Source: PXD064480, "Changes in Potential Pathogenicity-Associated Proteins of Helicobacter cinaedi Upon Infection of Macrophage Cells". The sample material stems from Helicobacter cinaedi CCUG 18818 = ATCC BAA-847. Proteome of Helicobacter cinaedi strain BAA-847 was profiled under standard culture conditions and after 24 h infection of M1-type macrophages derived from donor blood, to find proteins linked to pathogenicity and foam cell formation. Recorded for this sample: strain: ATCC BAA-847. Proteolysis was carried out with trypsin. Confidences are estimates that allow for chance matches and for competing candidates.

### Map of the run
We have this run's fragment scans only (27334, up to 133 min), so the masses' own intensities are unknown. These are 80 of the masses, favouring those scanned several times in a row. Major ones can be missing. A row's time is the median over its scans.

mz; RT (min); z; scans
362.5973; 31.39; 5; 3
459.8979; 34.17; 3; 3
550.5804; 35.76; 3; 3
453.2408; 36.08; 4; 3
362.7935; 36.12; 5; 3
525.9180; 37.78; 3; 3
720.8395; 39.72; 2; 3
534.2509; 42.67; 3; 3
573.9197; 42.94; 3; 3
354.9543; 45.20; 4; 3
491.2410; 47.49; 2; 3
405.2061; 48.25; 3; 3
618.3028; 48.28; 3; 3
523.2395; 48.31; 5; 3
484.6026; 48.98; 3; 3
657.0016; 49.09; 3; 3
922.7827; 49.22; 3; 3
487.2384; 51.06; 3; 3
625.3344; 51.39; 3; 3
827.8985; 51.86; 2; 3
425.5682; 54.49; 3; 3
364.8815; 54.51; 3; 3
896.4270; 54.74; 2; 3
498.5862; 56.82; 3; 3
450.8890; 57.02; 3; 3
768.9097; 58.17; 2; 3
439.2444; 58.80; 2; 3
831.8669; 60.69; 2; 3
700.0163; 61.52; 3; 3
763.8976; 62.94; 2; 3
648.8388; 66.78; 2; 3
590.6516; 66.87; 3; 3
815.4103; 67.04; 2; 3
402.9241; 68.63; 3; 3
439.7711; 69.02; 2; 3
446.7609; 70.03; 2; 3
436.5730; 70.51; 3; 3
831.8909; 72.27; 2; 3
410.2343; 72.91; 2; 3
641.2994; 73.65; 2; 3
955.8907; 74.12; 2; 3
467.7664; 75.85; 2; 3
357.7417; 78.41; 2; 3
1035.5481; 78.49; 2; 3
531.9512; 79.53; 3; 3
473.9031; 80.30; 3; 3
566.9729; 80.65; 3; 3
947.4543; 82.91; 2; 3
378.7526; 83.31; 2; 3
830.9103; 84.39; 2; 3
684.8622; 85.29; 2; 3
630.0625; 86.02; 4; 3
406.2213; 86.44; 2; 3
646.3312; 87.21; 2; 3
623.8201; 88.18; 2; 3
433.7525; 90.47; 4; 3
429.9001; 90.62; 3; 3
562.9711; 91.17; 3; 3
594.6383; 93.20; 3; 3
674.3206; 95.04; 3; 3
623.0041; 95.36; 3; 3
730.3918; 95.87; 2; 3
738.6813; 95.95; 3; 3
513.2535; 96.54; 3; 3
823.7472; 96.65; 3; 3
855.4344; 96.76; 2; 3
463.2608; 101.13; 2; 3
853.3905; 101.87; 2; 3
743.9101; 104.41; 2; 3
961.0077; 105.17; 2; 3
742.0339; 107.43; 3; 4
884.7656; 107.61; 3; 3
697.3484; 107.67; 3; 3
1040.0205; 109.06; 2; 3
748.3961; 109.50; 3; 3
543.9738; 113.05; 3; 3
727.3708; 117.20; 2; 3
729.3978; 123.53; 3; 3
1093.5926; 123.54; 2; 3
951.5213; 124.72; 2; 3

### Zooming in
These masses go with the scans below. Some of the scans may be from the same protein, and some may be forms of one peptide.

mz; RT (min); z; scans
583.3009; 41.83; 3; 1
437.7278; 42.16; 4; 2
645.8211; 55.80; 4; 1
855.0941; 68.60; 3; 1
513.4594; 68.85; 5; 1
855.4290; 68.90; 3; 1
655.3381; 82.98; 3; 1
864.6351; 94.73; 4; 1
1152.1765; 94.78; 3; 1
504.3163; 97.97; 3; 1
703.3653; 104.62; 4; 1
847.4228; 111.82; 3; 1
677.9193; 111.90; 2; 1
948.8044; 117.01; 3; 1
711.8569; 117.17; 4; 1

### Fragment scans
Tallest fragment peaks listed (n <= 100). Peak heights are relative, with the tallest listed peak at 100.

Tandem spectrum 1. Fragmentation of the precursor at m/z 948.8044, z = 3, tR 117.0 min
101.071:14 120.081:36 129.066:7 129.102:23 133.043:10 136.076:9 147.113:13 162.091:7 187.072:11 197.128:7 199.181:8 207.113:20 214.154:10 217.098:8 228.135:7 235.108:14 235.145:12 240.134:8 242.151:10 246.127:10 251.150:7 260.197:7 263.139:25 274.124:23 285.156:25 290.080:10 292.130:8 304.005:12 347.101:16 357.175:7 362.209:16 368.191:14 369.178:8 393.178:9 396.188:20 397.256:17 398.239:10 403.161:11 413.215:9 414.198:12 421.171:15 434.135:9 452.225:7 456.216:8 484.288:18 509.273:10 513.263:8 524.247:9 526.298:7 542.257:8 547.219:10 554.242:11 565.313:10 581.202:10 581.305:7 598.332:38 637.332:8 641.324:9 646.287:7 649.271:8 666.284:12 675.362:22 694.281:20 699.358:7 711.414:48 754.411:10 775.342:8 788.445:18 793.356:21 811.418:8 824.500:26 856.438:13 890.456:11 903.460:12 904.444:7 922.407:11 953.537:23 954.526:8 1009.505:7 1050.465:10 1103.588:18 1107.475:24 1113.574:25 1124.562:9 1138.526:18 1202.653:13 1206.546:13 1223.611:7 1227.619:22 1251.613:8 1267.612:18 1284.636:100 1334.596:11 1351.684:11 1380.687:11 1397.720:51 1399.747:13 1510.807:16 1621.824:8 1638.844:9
Ion assignments: immonium Q at 101.071, immonium F at 120.081, y1-H2O at 129.102, immonium C(cam) at 133.043, y1 at 147.113, int(GE) at 187.072, a2 at 207.113, int(QI-CO) at 214.154, b2-H2O at 217.098, int(VQ) at 228.135, b2 at 235.108, int(QI) at 242.151, int(C[Carbamidomethyl]I-CO) at 246.127, int(HI) at 251.150, y2 at 260.197, int(C[Carbamidomethyl]I) at 274.124, int(QGV) at 285.156, int(EC[Carbamidomethyl]) at 290.080, b3 at 292.130, int(GEC[Carbamidomethyl]) at 347.101, int(VEQ) at 357.175, a4 at 393.178, y3 at 397.256, int(GVQI) at 398.239, b4-H2O at 403.161, int(QGVQ) at 413.215, int(VEQG) at 414.198, b4 at 421.171, int(SGEC[Carbamidomethyl]) at 434.135, int(INSH) at 452.225, y4 at 484.288, b5 at 581.202, y5-NH3 at 581.305, y5 at 598.332, b6 at 694.281, y12(2+) at 699.358, y6 at 711.414, b7-H2O at 775.342, b7 at 793.356, y14-NH3(2+) at 811.418, y7 at 824.500, b8 at 922.407, y8 at 953.537, b9 at 1050.465, b10 at 1107.475, y9 at 1113.574, b11 at 1206.546, y10 at 1227.619, y11-NH3 at 1267.612, y11 at 1284.636, b12 at 1334.596, y12-NH3 at 1380.687, y12 at 1397.720, y13 at 1510.807, y14-NH3 at 1621.824
Candidate peptides:
* FSGEC[Carbamidomethyl]IVEQGVQILGNC[Carbamidomethyl]EIINSHIK: 99%
Source protein: Bifunctional protein GlmU (glmU, A0ABN0BD29)

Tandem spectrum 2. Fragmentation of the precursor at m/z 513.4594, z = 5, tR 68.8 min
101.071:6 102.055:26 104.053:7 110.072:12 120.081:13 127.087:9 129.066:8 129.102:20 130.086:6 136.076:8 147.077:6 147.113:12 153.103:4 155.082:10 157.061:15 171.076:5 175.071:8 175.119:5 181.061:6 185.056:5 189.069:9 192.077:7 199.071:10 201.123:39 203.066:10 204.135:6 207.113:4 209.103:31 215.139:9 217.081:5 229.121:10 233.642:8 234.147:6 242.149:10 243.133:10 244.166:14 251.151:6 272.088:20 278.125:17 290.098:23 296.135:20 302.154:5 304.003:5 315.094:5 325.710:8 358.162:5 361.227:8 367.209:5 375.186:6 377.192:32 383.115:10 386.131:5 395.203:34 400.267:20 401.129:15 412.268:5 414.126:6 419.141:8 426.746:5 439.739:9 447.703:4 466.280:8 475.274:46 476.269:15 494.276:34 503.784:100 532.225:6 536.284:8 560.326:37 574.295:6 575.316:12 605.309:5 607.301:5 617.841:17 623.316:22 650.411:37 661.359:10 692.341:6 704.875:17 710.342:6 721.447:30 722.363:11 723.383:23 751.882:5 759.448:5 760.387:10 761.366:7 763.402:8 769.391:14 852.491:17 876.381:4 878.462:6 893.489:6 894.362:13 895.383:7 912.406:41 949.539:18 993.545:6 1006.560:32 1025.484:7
Ion assignments: immonium E at 102.055, immonium M at 104.053, immonium H at 110.072, int(GP-CO) at 127.087, y1-H2O at 129.102, y1-NH3 at 130.086, int(SS-CO) at 147.077, y1 at 147.113, int(GP) at 155.082, int(SS-H2O) at 157.061, int(SS) at 175.071, int(SD-H2O) at 185.056, int(ES-H2O) at 199.071, int(VE-CO) at 201.123, int(SD) at 203.066, b2 at 209.103, int(IE-CO) at 215.139, int(ES) at 217.081, int(VE) at 229.121, int(IE) at 243.133, y2 at 244.166, int(HI) at 251.151, int(SSD-H2O) at 272.088, b3-H2O at 278.125, int(SSD) at 290.098, b3 at 296.135, y5(2+) at 325.710, int(DIE) at 358.162, y6(2+) at 361.227, a4 at 367.209, b4-H2O at 377.192, b4 at 395.203, y3 at 400.267, int(ESSD) at 419.141, y7(2+) at 426.746, b9-H2O(2+) at 447.703, a5 at 466.280, y8(2+) at 475.274, b5 at 494.276, y9(2+) at 503.784, y10(2+) at 560.326, b6-H2O at 605.309, y11(2+) at 617.841, b6 at 623.316, y5 at 650.411, y12(2+) at 661.359, b7-H2O at 692.341, y13(2+) at 704.875, b7 at 710.342, y6 at 721.447, y14-H2O(2+) at 760.387, y14(2+) at 769.391, y7 at 852.491, b9 at 912.406, y8 at 949.539, y9 at 1006.560, b10 at 1025.484
Candidate peptides:
* AHSVVESSDIESSDIGPMAHIRPK selected as M+1: 99%
Source protein: Bifunctional protein GlmU (glmU, A0ABN0BD29)

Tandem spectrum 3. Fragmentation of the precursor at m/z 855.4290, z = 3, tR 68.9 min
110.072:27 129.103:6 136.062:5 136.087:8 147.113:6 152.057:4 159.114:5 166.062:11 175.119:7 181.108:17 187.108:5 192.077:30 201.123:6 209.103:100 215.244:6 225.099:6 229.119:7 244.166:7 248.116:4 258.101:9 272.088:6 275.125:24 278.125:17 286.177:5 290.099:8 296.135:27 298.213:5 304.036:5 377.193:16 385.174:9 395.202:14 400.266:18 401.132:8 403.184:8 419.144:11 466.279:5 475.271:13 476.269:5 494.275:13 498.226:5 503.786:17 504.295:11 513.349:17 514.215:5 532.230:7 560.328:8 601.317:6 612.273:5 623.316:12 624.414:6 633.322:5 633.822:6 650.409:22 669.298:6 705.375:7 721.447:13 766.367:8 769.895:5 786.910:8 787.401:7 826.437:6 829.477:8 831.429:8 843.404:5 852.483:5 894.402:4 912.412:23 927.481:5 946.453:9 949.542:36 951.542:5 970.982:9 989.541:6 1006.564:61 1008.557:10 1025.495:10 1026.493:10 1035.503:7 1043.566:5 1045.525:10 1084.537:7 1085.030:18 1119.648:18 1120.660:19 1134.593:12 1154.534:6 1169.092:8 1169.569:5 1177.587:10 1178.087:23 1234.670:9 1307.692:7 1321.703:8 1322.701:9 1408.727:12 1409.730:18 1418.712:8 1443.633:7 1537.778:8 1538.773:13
Ion assignments: immonium H at 110.072, y1-H2O at 129.103, y1 at 147.113, int(SV-CO) at 159.114, a2 at 181.108, int(SV) at 187.108, int(VE-CO) at 201.123, b2 at 209.103, int(HS) at 225.099, int(VE) at 229.119, y2 at 244.166, int(SSD-H2O) at 272.088, b3-H2O at 278.125, int(SVV) at 286.177, int(SSD) at 290.099, b3 at 296.135, b4-H2O at 377.193, b4 at 395.202, y3 at 400.266, int(VESS) at 403.184, int(ESSD) at 419.144, a5 at 466.279, y8(2+) at 475.271, b5-H2O at 476.269, b5 at 494.275, y9(2+) at 503.786, y4 at 513.349, y10(2+) at 560.328, b12-H2O(2+) at 612.273, b6 at 623.316, y5 at 650.409, y6 at 721.447, y7 at 852.483, b9-H2O at 894.402, b9 at 912.412, y8 at 949.542, y9-NH3 at 989.541, y9 at 1006.564, b10 at 1025.495, y19-NH3(2+) at 1026.493, y20(2+) at 1084.537, y20(2+) 13C at 1085.030, y10 at 1119.648, y10 13C at 1120.660, b11 at 1154.534, y22(2+) at 1177.587, y22(2+) 13C at 1178.087, y11 at 1234.670, y12 at 1321.703, y12 13C at 1322.701, y13 at 1408.727, y13 13C at 1409.730, b14 at 1443.633, y14 at 1537.778, y14 13C at 1538.773
Candidate peptides:
* AHSVVESSDIESSDIGPMAHIRPK selected as M+2: 99%
Source protein: Bifunctional protein GlmU (glmU, A0ABN0BD29)

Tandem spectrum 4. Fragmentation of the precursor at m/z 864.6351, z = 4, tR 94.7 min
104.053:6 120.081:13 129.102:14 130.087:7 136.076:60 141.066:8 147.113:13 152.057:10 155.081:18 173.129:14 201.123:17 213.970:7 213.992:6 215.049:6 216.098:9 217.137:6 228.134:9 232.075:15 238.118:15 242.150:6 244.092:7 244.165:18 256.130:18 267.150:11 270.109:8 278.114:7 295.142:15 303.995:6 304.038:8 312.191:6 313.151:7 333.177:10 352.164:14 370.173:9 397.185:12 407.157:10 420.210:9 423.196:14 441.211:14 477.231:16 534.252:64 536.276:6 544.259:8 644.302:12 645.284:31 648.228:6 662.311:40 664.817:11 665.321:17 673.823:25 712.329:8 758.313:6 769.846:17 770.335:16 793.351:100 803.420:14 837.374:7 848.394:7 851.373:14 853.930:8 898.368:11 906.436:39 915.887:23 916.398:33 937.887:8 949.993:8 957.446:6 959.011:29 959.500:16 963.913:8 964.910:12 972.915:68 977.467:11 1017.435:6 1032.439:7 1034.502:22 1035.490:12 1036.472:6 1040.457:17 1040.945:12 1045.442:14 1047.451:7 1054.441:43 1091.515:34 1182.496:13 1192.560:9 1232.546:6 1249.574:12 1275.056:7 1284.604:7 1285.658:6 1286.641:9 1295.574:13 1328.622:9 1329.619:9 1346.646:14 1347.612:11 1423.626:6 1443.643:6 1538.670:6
Ion assignments: immonium M at 104.053, immonium F at 120.081, y1-H2O at 129.102, y1-NH3 at 130.087, immonium Y at 136.076, y1 at 147.113, int(PG) at 155.081, int(GTG) at 216.098, b2 at 232.075, int(PGT-H2O) at 238.118, int(IQ) at 242.150, int(QD) at 244.092, int(PGT) at 256.130, int(NY) at 278.114, int(PGTG) at 313.151, y3 at 333.177, int(PGTGG) at 370.173, y8(2+) at 397.185, int(QDY) at 407.157, y4 at 420.210, int(PGTGGA) at 441.211, y5 at 477.231, y6 at 534.252, y7-H2O at 644.302, y7-NH3 at 645.284, b6 at 648.228, y7 at 662.311, y15-H2O(2+) at 664.817, y15-H2O(2+) 13C at 665.321, y15(2+) at 673.823, b12(2+) at 712.329, b13(2+) at 769.846, y8 at 793.351, b14(2+) at 851.373, b8 at 898.368, y9 at 906.436, b15(2+) at 915.887, b16-H2O(2+) at 963.913, b16(2+) at 972.915, y10 at 977.467, y11 at 1034.502, b9 at 1045.442, b17(2+) at 1054.441, y12 at 1091.515, b10 at 1182.496, y13 at 1192.560, y14-NH3 at 1232.546, y14 at 1249.574, b11 at 1295.574, y15-H2O at 1328.622, y15-NH3 at 1329.619, y15 at 1346.646, b12 at 1423.626, b13 at 1538.670
Candidate peptides:
* AC[Carbamidomethyl]ESEALHFHIQDYENYPGTGGAIMQGGSGEK selected as M+2: 99%
Source protein: Bifunctional protein GlmU (glmU, A0ABN0BD29)

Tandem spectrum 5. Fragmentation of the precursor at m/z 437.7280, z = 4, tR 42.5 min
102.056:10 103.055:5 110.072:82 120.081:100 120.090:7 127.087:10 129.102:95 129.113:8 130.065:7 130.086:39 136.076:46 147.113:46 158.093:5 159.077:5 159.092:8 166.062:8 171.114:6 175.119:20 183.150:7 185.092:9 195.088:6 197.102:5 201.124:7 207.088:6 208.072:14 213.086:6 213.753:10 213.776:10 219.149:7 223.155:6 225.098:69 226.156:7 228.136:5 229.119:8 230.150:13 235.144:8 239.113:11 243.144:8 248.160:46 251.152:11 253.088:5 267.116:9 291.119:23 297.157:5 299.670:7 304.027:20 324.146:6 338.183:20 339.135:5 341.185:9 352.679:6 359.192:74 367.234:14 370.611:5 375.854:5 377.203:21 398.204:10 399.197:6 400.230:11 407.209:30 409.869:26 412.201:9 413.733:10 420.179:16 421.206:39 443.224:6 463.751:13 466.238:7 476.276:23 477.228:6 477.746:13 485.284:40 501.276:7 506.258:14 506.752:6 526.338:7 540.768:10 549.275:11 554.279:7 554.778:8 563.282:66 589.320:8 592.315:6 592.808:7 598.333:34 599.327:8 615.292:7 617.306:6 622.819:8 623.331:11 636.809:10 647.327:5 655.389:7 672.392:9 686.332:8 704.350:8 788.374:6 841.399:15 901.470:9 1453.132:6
Ion assignments: immonium E at 102.056, immonium H at 110.072, immonium F at 120.081, y1-H2O at 129.102, y1-NH3 at 130.086, y1 at 147.113, int(IG) at 171.114, a2 at 197.102, int(VE-CO) at 201.124, b2-H2O at 207.088, int(HL-CO) at 223.155, b2 at 225.098, int(VE) at 229.119, y2-H2O at 230.150, int(HT) at 239.113, y2 at 248.160, int(HL) at 251.152, b3 at 338.183, b6(2+) at 352.679, y3-H2O at 359.192, b10(3+) at 375.854, y3 at 377.203, b7-H2O(2+) at 412.201, b7(2+) at 421.206, b4 at 466.238, y4 at 476.276, b8(2+) at 477.746, b9(2+) at 506.258, b10-H2O(2+) at 554.279, b10-NH3(2+) at 554.778, b10(2+) at 563.282, y5 at 623.331, b11(2+) at 636.809, b6-H2O at 686.332, b6 at 704.350, b7 at 841.399
Candidate peptides:
* SHLQHTHIGNFVETK: 99%
Source protein: Bifunctional protein GlmU (glmU, A0ABN0BD29)

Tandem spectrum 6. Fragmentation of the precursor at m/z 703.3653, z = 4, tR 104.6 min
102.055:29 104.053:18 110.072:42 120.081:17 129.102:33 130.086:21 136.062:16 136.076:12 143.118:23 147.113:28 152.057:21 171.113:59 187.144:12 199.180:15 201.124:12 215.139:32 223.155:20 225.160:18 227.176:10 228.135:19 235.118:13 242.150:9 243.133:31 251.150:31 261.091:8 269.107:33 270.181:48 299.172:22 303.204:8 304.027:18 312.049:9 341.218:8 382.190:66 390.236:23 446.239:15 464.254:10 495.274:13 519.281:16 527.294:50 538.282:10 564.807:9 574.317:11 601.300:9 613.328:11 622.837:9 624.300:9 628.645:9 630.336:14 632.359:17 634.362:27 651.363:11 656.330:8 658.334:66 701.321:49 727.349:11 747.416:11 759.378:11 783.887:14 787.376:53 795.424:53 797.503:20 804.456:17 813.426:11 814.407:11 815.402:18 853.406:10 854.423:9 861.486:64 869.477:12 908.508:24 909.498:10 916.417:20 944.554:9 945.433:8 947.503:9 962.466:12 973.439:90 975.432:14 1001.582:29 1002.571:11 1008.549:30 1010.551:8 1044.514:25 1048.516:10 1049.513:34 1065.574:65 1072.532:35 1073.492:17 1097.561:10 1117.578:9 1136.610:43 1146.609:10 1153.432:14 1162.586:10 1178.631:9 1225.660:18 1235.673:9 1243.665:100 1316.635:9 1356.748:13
Ion assignments: immonium E at 102.055, immonium M at 104.053, immonium H at 110.072, y1-H2O at 129.102, y1-NH3 at 130.086, immonium Y at 136.076, y1 at 147.113, int(GVI) at 270.181, y3 at 303.204, int(IMH) at 382.190, y4 at 390.236, y8-NH3(2+) at 446.239, int(IMHL) at 495.274, y5 at 519.281, b5 at 527.294, y10-H2O(2+) at 564.807, y11-H2O(2+) at 613.328, a6 at 630.336, y6 at 632.359, b6 at 658.334, b13(2+) at 727.349, y13(2+) at 747.416, a7 at 759.378, b14(2+) at 783.887, b7 at 787.376, y7 at 795.424, y15(2+) at 869.477, y8 at 908.508, b8 at 916.417, y17(2+) at 947.503, b9 at 973.439, y10 at 1146.609, y11-H2O at 1225.660, y11 at 1243.665, b12 at 1316.635, y12 at 1356.748
Candidate peptides:
* LRDAAMEEGVIMHLPHTIYIESGVK selected as M+1: 99%
Source protein: Bifunctional protein GlmU (glmU, A0ABN0BD29)

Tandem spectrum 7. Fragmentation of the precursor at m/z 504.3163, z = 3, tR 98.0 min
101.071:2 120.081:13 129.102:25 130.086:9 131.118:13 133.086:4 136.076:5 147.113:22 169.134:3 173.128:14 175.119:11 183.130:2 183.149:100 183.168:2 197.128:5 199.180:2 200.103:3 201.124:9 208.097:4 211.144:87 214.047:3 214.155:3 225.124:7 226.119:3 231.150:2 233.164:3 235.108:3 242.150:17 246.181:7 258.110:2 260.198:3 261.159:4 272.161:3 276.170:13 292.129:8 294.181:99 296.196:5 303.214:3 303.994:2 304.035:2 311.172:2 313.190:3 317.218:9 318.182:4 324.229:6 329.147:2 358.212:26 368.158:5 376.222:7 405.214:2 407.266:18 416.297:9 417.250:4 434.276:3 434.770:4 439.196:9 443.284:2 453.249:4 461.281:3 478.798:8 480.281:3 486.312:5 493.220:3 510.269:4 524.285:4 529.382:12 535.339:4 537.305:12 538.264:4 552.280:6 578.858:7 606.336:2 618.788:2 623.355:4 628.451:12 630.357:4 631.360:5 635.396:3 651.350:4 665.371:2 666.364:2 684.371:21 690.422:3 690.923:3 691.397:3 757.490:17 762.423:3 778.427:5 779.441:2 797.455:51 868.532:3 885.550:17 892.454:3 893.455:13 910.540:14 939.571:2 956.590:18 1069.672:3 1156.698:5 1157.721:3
Ion assignments: immonium Q at 101.071, y1 at 175.119, a2 at 214.155, b2-NH3 at 225.124, b2 at 242.150, y2 at 303.214, y3 at 416.297, y7-H2O(2+) at 434.276, y7-NH3(2+) at 434.770, y7(2+) at 443.284, y8(2+) at 478.798, y4 at 529.382, y9(2+) at 535.339, y10(2+) at 578.858, y5 at 628.451, y11(2+) at 635.396, y12-H2O(2+) at 690.422, y12-H2O(2+) 13C at 690.923, y6 at 757.490, y7-NH3 at 868.532, y7 at 885.550, y8 at 956.590, y9 at 1069.672, y10 at 1156.698
Candidate peptides:
* LQLSLAQEVILKR: 99%
Source protein: Bifunctional protein GlmU (glmU, A0ABN0BD29)

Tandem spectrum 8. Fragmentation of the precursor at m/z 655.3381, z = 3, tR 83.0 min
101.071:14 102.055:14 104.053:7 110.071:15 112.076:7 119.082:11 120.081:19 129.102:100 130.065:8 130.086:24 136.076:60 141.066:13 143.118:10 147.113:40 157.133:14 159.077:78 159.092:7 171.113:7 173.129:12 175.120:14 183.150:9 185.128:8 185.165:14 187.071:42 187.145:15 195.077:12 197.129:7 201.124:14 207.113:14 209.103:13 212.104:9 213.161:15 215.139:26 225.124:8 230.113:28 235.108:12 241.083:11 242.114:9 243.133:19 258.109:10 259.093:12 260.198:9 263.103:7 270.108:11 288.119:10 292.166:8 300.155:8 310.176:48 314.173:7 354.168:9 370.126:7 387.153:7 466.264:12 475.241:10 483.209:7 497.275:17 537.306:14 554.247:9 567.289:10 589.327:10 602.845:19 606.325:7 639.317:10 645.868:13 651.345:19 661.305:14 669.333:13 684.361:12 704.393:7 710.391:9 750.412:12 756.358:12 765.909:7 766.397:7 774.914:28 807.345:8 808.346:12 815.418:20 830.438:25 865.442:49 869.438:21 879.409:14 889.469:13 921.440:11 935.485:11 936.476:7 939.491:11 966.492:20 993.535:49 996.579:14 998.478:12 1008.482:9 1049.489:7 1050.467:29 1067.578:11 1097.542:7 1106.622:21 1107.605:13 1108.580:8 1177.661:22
Ion assignments: immonium Q at 101.071, immonium E at 102.055, y1-H2O at 129.102, y1-NH3 at 130.086, immonium Y at 136.076, y1 at 147.113, int(LA-CO) at 157.133, a2 at 159.077, int(LA) at 185.128, b2 at 187.071, int(TQ-H2O) at 212.104, int(EL-CO) at 215.139, y4-NH3(2+) at 225.124, int(TQ) at 230.113, int(EE-H2O) at 241.083, int(EL) at 243.133, int(QE) at 258.109, int(EE) at 259.093, b3-H2O at 270.108, b3 at 288.119, y2-H2O at 292.166, y2 at 310.176, int(ELA) at 314.173, int(QEE) at 387.153, y4 at 466.264, y9(2+) at 497.275, y5 at 537.306, y11(2+) at 589.327, y12(2+) at 645.868, y6 at 651.345, y13(2+) at 710.391, y7 at 750.412, y14-H2O(2+) at 765.909, y14-NH3(2+) at 766.397, y14(2+) at 774.914, y15-NH3(2+) at 830.438, y8 at 865.442, y16(2+) at 889.469, y9 at 993.535, y10 at 1106.622, y11 at 1177.661
Candidate peptides:
* DATQEELAIKDVNAGVYK: 99%
Source protein: Bifunctional protein GlmU (glmU, A0ABN0BD29)

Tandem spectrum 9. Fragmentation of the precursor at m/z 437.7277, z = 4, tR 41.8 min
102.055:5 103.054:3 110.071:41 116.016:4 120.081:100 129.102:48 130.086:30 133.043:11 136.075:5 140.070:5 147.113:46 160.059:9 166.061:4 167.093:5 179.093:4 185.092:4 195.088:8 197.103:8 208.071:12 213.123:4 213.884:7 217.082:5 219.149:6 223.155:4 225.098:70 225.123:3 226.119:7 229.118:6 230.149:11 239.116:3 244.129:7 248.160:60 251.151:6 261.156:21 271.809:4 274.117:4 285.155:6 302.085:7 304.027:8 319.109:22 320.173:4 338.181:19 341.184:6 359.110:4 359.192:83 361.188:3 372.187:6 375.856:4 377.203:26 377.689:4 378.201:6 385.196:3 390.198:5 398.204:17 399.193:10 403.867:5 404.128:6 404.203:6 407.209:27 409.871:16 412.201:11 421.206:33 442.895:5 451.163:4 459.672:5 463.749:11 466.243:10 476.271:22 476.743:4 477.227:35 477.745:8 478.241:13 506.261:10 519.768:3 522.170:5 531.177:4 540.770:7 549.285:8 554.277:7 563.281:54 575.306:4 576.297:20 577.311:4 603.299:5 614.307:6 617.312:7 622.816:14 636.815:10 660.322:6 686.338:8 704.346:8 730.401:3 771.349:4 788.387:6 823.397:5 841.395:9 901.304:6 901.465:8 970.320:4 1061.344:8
The same precursor as scan 5. Shared peaks include that scan's b9(2+), b10(2+), b10(3+), b11(2+), y1, y2, y3 and y4.
Ion assignments: immonium E at 102.055, immonium H at 110.071, immonium F at 120.081, y1-H2O at 129.102, y1-NH3 at 130.086, y1 at 147.113, a2 at 197.103, int(HL-CO) at 223.155, b2 at 225.098, int(VE) at 229.118, y2-H2O at 230.149, int(HT) at 239.116, y2 at 248.160, int(HL) at 251.151, int(IGN) at 285.155, b3-H2O at 320.173, b3 at 338.181, y3-H2O at 359.192, int(NFV) at 361.188, b10(3+) at 375.856, y3 at 377.203, b7-H2O(2+) at 412.201, b7(2+) at 421.206, b4 at 466.243, y4 at 476.271, b8(2+) at 477.745, b9(2+) at 506.261, b10-H2O(2+) at 554.277, b10(2+) at 563.281, a5 at 575.306, b5 at 603.299, b11(2+) at 636.815, b6 at 704.346, b7-H2O at 823.397
Candidate peptides:
* SHLQHTHIGNFVETK: 99%
Source protein: Bifunctional protein GlmU (glmU, A0ABN0BD29)

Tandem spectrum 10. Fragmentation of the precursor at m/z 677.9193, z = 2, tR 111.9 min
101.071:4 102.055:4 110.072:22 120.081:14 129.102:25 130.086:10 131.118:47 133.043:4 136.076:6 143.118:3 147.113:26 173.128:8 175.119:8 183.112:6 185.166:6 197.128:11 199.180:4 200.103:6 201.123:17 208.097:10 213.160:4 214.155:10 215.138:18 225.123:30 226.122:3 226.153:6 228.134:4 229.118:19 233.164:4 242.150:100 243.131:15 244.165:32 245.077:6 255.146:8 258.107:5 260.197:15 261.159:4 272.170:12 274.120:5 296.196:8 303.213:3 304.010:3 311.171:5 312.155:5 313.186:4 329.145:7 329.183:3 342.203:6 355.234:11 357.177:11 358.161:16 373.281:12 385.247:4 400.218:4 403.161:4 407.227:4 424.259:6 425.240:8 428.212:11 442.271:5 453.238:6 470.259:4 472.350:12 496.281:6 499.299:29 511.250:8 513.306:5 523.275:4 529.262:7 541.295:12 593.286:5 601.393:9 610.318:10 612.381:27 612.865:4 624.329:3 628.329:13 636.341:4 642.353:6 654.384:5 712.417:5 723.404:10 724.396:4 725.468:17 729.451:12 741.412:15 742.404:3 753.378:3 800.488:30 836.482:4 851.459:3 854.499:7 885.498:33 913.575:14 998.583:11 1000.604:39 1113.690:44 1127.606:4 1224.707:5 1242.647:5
Relative to scan 7, this peptide measures about 156.10 Da lighter. The peaks in common include scan 7's b2. Shifted by that mass: scan 7's y2 to 147.113 (y1 here), y3 to 260.197 (y2 here), y4 to 373.281 (y3 here), y5 to 472.350 (y4 here), y6 to 601.393 (y5 here).
Ion assignments: immonium Q at 101.071, immonium E at 102.055, y1-H2O at 129.102, y1-NH3 at 130.086, y1 at 147.113, a2 at 214.155, b2-NH3 at 225.123, b2 at 242.150, y2 at 260.197, int(QLS-H2O) at 311.171, int(LAQ) at 313.186, int(AQE) at 329.145, int(QLS) at 329.183, int(EVI) at 342.203, b3 at 355.234, int(QEV) at 357.177, y3 at 373.281, int(LSLA) at 385.247, int(SLAQ) at 400.218, b4-H2O at 424.259, b4-NH3 at 425.240, int(AQEV) at 428.212, int(QEVI) at 470.259, y4 at 472.350, y5 at 601.393, y11-NH3(2+) at 612.865, y6 at 729.451, y7 at 800.488, y8 at 913.575, y9 at 1000.604, y10 at 1113.690
Candidate peptides:
* LQLSLAQEVILK: 99%
Source protein: Bifunctional protein GlmU (glmU, A0ABN0BD29)
Probable co-eluting peptide: LDELC[Carbamidomethyl]LIGGIPR, 2+, precursor 678.37. Ions: y1 at 175.119, b2 at 229.118, y2 at 272.170, b3 at 358.161, y5 at 499.299, y6 at 612.381, y7 at 725.468, y8 at 885.498, y9 at 998.583, y11 at 1242.647

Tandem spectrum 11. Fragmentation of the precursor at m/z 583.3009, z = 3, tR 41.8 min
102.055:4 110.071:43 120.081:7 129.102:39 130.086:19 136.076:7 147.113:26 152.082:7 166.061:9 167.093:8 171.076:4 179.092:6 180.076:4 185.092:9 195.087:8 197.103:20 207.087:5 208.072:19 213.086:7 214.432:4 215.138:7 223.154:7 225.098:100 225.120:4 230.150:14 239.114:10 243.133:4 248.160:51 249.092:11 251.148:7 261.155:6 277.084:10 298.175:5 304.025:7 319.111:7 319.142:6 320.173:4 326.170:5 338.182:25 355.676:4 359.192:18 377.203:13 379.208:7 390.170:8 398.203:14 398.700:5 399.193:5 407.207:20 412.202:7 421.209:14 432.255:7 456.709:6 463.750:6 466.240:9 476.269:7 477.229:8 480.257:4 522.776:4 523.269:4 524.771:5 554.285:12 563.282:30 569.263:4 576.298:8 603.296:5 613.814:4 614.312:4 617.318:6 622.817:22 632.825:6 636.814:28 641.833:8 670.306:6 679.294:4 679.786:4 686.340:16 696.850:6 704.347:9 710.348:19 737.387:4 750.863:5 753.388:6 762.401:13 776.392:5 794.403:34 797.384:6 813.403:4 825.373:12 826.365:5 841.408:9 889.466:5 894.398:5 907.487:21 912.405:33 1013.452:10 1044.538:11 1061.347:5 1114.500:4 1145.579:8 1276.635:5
Same neutral mass as scan 9, in a different charge state and at about the same time. Recurring here: scan 9's b6, b7(2+), b10(2+), b11(2+), y1, y2, y3 and y4.
Ion assignments: immonium E at 102.055, immonium H at 110.071, immonium F at 120.081, y1-H2O at 129.102, y1-NH3 at 130.086, y1 at 147.113, a2 at 197.103, b2-H2O at 207.087, int(HL-CO) at 223.154, b2 at 225.098, y2-H2O at 230.150, int(HT) at 239.114, y2 at 248.160, int(HL) at 251.148, int(GNF) at 319.142, b3-H2O at 320.173, b3 at 338.182, y3-H2O at 359.192, y3 at 377.203, int(HLQ) at 379.208, b7-H2O(2+) at 412.202, b7(2+) at 421.209, b4 at 466.240, y4 at 476.269, int(LQHT) at 480.257, y9(2+) at 522.776, b10(2+) at 563.282, b5 at 603.296, y11-H2O(2+) at 632.825, b11(2+) at 636.814, y11(2+) at 641.833, b12(2+) at 686.340, y12-H2O(2+) at 696.850, b6 at 704.347, y6 at 737.387, b13(2+) at 750.863, y13-H2O(2+) at 753.388, y13(2+) at 762.401, y7-H2O at 776.392, y7 at 794.403, b7 at 841.408, y8-H2O at 889.466, y8 at 907.487, y9 at 1044.538, y10 at 1145.579
Candidate peptides:
* SHLQHTHIGNFVETK: 99%
Source protein: Bifunctional protein GlmU (glmU, A0ABN0BD29)
Probable co-eluting peptide: M[Oxidation]EIENTTSDYDREK, 3+, precursor 582.92. Ions: b2 at 277.084, b3 at 390.170, y3 at 432.255, y5 at 710.348, y6 at 825.373, y7 at 912.405, y8 at 1013.452, y9 at 1114.500

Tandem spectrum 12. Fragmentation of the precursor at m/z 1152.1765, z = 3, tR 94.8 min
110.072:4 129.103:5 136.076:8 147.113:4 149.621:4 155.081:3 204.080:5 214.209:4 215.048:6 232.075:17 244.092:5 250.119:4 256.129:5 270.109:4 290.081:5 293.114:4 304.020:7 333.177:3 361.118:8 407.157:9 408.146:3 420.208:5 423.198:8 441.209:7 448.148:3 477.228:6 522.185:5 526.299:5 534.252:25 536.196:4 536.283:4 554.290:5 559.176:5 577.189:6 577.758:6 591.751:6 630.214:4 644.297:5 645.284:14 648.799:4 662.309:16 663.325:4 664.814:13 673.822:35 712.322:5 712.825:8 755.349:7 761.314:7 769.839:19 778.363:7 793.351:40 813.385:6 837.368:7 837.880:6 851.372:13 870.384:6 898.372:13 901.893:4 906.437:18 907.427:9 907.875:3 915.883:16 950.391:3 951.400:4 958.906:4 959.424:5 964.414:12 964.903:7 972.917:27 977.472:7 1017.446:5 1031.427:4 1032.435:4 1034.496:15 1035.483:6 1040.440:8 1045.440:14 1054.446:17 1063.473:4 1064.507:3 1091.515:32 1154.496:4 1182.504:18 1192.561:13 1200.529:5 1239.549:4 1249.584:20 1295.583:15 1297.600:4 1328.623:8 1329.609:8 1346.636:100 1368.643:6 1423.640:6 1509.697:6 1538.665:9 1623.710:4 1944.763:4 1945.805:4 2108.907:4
Ion assignments: immonium H at 110.072, y1-H2O at 129.103, immonium Y at 136.076, y1 at 147.113, int(PG) at 155.081, a2 at 204.080, b2 at 232.075, int(QD) at 244.092, int(PGT) at 256.129, int(C[Carbamidomethyl]E) at 290.081, int(YE) at 293.114, y3 at 333.177, b3 at 361.118, int(QDY) at 407.157, y4 at 420.208, int(PGTGGA) at 441.209, b4 at 448.148, y5 at 477.228, int(DYEN) at 522.185, y6 at 534.252, int(QDYE) at 536.196, b5-H2O at 559.176, b5 at 577.189, b10(2+) at 591.751, b6-H2O at 630.214, y7-H2O at 644.297, y7-NH3 at 645.284, y7 at 662.309, y15-H2O(2+) at 664.814, y15(2+) at 673.822, b12(2+) at 712.322, b12(2+) 13C at 712.825, y16(2+) at 755.349, b7 at 761.314, b13(2+) at 769.839, y8 at 793.351, b14(2+) at 851.372, b8 at 898.372, y9 at 906.437, b15(2+) at 915.883, b16(2+) at 972.917, y10 at 977.472, a9 at 1017.446, y11 at 1034.496, b9 at 1045.440, b17(2+) at 1054.446, y12 at 1091.515, b10 at 1182.504, y13 at 1192.561, y14 at 1249.584, b11 at 1295.583, y15-H2O at 1328.623, y15-NH3 at 1329.609, y15 at 1346.636, b12 at 1423.640, y16 at 1509.697, b13 at 1538.665
Candidate peptides:
* AC[Carbamidomethyl]ESEALHFHIQDYENYPGTGGAIMQGGSGEK selected as M+1: 99%
Source protein: Bifunctional protein GlmU (glmU, A0ABN0BD29)

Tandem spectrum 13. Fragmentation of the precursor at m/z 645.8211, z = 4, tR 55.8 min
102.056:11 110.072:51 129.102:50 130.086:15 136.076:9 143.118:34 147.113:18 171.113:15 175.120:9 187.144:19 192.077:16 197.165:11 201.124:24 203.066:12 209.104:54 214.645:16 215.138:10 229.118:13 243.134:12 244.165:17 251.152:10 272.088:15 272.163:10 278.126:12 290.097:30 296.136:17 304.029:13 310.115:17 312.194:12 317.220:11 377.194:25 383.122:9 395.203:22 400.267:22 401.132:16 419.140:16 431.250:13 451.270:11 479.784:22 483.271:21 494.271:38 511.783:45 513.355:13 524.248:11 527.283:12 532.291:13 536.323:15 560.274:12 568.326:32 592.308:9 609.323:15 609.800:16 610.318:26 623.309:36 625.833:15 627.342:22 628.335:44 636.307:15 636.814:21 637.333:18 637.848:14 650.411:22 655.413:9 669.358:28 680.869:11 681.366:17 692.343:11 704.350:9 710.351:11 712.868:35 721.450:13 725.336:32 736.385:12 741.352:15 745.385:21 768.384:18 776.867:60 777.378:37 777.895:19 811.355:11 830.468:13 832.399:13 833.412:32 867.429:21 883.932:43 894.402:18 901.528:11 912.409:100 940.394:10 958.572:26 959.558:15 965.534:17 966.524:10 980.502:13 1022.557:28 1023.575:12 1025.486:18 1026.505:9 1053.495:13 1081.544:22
Ion assignments: immonium E at 102.056, immonium H at 110.072, y1-H2O at 129.102, y1-NH3 at 130.086, int(IG-CO) at 143.118, y1 at 147.113, int(IG) at 171.113, int(VE-CO) at 201.124, int(SD) at 203.066, b2 at 209.104, int(IE-CO) at 215.138, int(VE) at 229.118, int(IE) at 243.134, y2 at 244.165, int(HI) at 251.152, int(SSD-H2O) at 272.088, b3-H2O at 278.126, int(SSD) at 290.097, b3 at 296.136, b4-H2O at 377.194, b4 at 395.203, y3 at 400.267, int(ESSD) at 419.140, y8-CH4SO(2+) at 451.270, y9-CH4SO(2+) at 479.784, y8(2+) at 483.271, b5 at 494.271, y9(2+) at 511.783, y4 at 513.355, y10-CH4SO(2+) at 536.323, y10(2+) at 568.326, b6 at 623.309, y11(2+) at 625.833, y5 at 650.411, y12(2+) at 669.358, y13-CH4SO(2+) at 680.869, y13-CH4SO(2+) 13C at 681.366, b7-H2O at 692.343, y13-NH3(2+) at 704.350, b7 at 710.351, y13(2+) at 712.868, y6 at 721.450, y14-H2O(2+) at 768.384, y14(2+) at 777.378, b9-H2O at 894.402, b9 at 912.409, y8 at 965.534, y9 at 1022.557, b10 at 1025.486
Candidate peptides:
* AHSVVESSDIESSDIGPM[Oxidation]AHIRPK selected as M+2: 99%
Source protein: Bifunctional protein GlmU (glmU, A0ABN0BD29)

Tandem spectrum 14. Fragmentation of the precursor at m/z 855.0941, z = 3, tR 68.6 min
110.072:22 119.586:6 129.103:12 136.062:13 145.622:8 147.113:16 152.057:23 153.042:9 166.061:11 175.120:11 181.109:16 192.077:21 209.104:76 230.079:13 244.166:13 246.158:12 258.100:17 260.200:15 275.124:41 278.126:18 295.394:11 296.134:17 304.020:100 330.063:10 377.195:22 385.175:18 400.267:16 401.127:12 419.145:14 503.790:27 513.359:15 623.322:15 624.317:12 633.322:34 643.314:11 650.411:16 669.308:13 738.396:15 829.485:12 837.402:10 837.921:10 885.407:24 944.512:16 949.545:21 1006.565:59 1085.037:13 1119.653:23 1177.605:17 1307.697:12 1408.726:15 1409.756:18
Ion assignments: immonium H at 110.072, y1-H2O at 129.103, y1 at 147.113, a2 at 181.109, b2 at 209.104, y2 at 244.166, b3-H2O at 278.126, b3 at 296.134, b4-H2O at 377.195, y3 at 400.267, int(ESSD) at 419.145, y9(2+) at 503.790, y4 at 513.359, b6 at 623.322, y5 at 650.411, y8 at 949.545, y9 at 1006.565, y10 at 1119.653, y22(2+) at 1177.605, y13 at 1408.726
Candidate peptides:
* AHSVVESSDIESSDIGPMAHIRPK selected as M+1: 99%
Source protein: Bifunctional protein GlmU (glmU, A0ABN0BD29)

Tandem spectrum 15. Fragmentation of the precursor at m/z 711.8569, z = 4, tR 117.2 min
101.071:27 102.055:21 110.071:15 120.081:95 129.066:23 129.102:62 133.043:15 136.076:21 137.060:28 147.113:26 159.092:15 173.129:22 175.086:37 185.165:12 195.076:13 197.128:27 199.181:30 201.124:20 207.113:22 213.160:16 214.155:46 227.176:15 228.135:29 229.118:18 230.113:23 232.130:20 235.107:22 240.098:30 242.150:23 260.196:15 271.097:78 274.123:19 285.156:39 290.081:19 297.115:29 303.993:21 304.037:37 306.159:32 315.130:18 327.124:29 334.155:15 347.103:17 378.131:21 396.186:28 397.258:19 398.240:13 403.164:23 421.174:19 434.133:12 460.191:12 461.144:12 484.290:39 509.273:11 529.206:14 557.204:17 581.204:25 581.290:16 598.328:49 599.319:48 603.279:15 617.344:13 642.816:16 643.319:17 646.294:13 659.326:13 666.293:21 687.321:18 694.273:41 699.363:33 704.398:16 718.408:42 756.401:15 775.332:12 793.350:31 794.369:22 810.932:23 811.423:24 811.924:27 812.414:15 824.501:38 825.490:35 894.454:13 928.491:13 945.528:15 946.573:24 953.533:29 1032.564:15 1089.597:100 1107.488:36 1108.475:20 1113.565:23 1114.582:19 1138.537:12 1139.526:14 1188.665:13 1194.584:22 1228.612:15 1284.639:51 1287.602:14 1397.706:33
Same neutral mass as scan 1, in a different charge state and at about the same time. Shared peaks include that scan's y4, y5, y7, y8, y9, y11, y12 and y12(2+).
Ion assignments: immonium Q at 101.071, immonium E at 102.055, immonium H at 110.071, immonium F at 120.081, y1-H2O at 129.102, immonium C(cam) at 133.043, y1 at 147.113, a2 at 207.113, b2 at 235.107, y2 at 260.196, b3-H2O at 274.123, int(QGV) at 285.156, int(EQG) at 315.130, int(GEC[Carbamidomethyl]) at 347.103, y3 at 397.258, int(GVQI) at 398.240, b4-H2O at 403.164, b4 at 421.174, int(SGEC[Carbamidomethyl]) at 434.133, int(GNC[Carbamidomethyl]E) at 461.144, y4 at 484.290, b5 at 581.204, y5 at 598.328, y11(2+) at 642.816, y11(2+) 13C at 643.319, a6 at 666.293, b6 at 694.273, y12(2+) at 699.363, b7-H2O at 775.332, b7 at 793.350, y14-H2O(2+) at 810.932, y14-NH3(2+) at 811.423, y14-NH3(2+) 13C at 811.924, y7 at 824.501, y8 at 953.533, b10 at 1107.488, y9 at 1113.565, y11 at 1284.639, y12 at 1397.706
Candidate peptides:
* FSGEC[Carbamidomethyl]IVEQGVQILGNC[Carbamidomethyl]EIINSHIK: 99%
Source protein: Bifunctional protein GlmU (glmU, A0ABN0BD29)

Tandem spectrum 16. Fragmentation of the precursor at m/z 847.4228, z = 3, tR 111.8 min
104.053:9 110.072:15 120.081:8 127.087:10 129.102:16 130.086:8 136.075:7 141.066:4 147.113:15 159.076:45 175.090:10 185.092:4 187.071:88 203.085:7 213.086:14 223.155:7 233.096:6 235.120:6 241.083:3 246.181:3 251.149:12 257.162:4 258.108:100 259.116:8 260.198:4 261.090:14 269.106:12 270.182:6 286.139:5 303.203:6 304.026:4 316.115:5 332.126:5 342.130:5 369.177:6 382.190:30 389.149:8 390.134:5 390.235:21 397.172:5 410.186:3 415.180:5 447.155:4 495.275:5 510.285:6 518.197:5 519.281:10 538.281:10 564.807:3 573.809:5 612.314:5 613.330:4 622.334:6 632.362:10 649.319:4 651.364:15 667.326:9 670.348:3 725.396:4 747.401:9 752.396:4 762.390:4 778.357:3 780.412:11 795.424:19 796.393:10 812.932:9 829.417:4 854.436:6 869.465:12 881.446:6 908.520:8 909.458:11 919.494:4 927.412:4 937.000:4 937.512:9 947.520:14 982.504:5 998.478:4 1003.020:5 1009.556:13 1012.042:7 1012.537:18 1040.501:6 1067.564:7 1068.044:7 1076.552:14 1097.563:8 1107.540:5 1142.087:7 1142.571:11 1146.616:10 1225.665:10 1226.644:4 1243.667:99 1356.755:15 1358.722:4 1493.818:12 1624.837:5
Ion assignments: immonium M at 104.053, immonium H at 110.072, y1-H2O at 129.102, y1-NH3 at 130.086, immonium Y at 136.075, y1 at 147.113, a2 at 159.076, int(AM-CO) at 175.090, b2 at 187.071, int(AM) at 203.085, int(HL-CO) at 223.155, int(ME-CO) at 233.096, int(PH) at 235.120, y2 at 246.181, int(HL) at 251.149, b3 at 258.108, int(ME) at 261.090, int(MH) at 269.106, int(GVI) at 270.182, int(EGV) at 286.139, y3 at 303.203, int(EEG) at 316.115, int(AME) at 332.126, int(IMH) at 382.190, b4 at 389.149, int(MEE) at 390.134, y4 at 390.235, int(EEGV) at 415.180, int(MEEG) at 447.155, int(IMHL) at 495.275, b5 at 518.197, y5 at 519.281, y10-H2O(2+) at 564.807, y10(2+) at 573.809, int(PHTIY) at 612.314, y11-H2O(2+) at 613.330, y11(2+) at 622.334, y6 at 632.362, int(PHTIYI) at 725.396, y13(2+) at 747.401, y7 at 795.424, y14(2+) at 812.932, y15(2+) at 869.465, y8 at 908.520, y17(2+) at 947.520, y18-H2O(2+) at 1003.020, y9 at 1009.556, y18(2+) at 1012.042, y19-H2O(2+) at 1067.564, y19-NH3(2+) at 1068.044, y19(2+) at 1076.552, y20(2+) at 1142.087, y10 at 1146.616, y11-H2O at 1225.665, y11-NH3 at 1226.644, y11 at 1243.667, y12 at 1356.755, y13 at 1493.818, y14 at 1624.837
Candidate peptides:
* DAAMEEGVIMHLPHTIYIESGVK: 99%
Source protein: Bifunctional protein GlmU (glmU, A0ABN0BD29)

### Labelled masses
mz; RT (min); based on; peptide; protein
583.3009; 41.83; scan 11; SHLQHTHIGNFVETK; glmU
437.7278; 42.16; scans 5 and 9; SHLQHTHIGNFVETK; glmU
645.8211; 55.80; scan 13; AHSVVESSDIESSDIGPM[Oxidation]AHIRPK selected as M+2; glmU
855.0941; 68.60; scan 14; AHSVVESSDIESSDIGPMAHIRPK selected as M+1; glmU
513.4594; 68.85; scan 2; AHSVVESSDIESSDIGPMAHIRPK selected as M+1; glmU
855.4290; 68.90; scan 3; AHSVVESSDIESSDIGPMAHIRPK selected as M+2; glmU
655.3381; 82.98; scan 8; DATQEELAIKDVNAGVYK; glmU
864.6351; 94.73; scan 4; AC[Carbamidomethyl]ESEALHFHIQDYENYPGTGGAIMQGGSGEK selected as M+2; glmU
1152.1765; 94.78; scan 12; AC[Carbamidomethyl]ESEALHFHIQDYENYPGTGGAIMQGGSGEK selected as M+1; glmU
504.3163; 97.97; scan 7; LQLSLAQEVILKR; glmU
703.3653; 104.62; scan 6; LRDAAMEEGVIMHLPHTIYIESGVK selected as M+1; glmU
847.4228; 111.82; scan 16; DAAMEEGVIMHLPHTIYIESGVK; glmU
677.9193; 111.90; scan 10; LQLSLAQEVILK; glmU
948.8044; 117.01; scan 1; FSGEC[Carbamidomethyl]IVEQGVQILGNC[Carbamidomethyl]EIINSHIK; glmU
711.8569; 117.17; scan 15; FSGEC[Carbamidomethyl]IVEQGVQILGNC[Carbamidomethyl]EIINSHIK; glmU

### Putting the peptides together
- Scans 1, 2, 3, 4, 5, 6, 7, 8, 9, 10, 11, 12, 13, 14, 15 and 16: 9 peptides of Bifunctional protein GlmU (glmU, A0ABN0BD29). These scans cover residues 71-102, 170-187 and 242-343 of its 447 residues.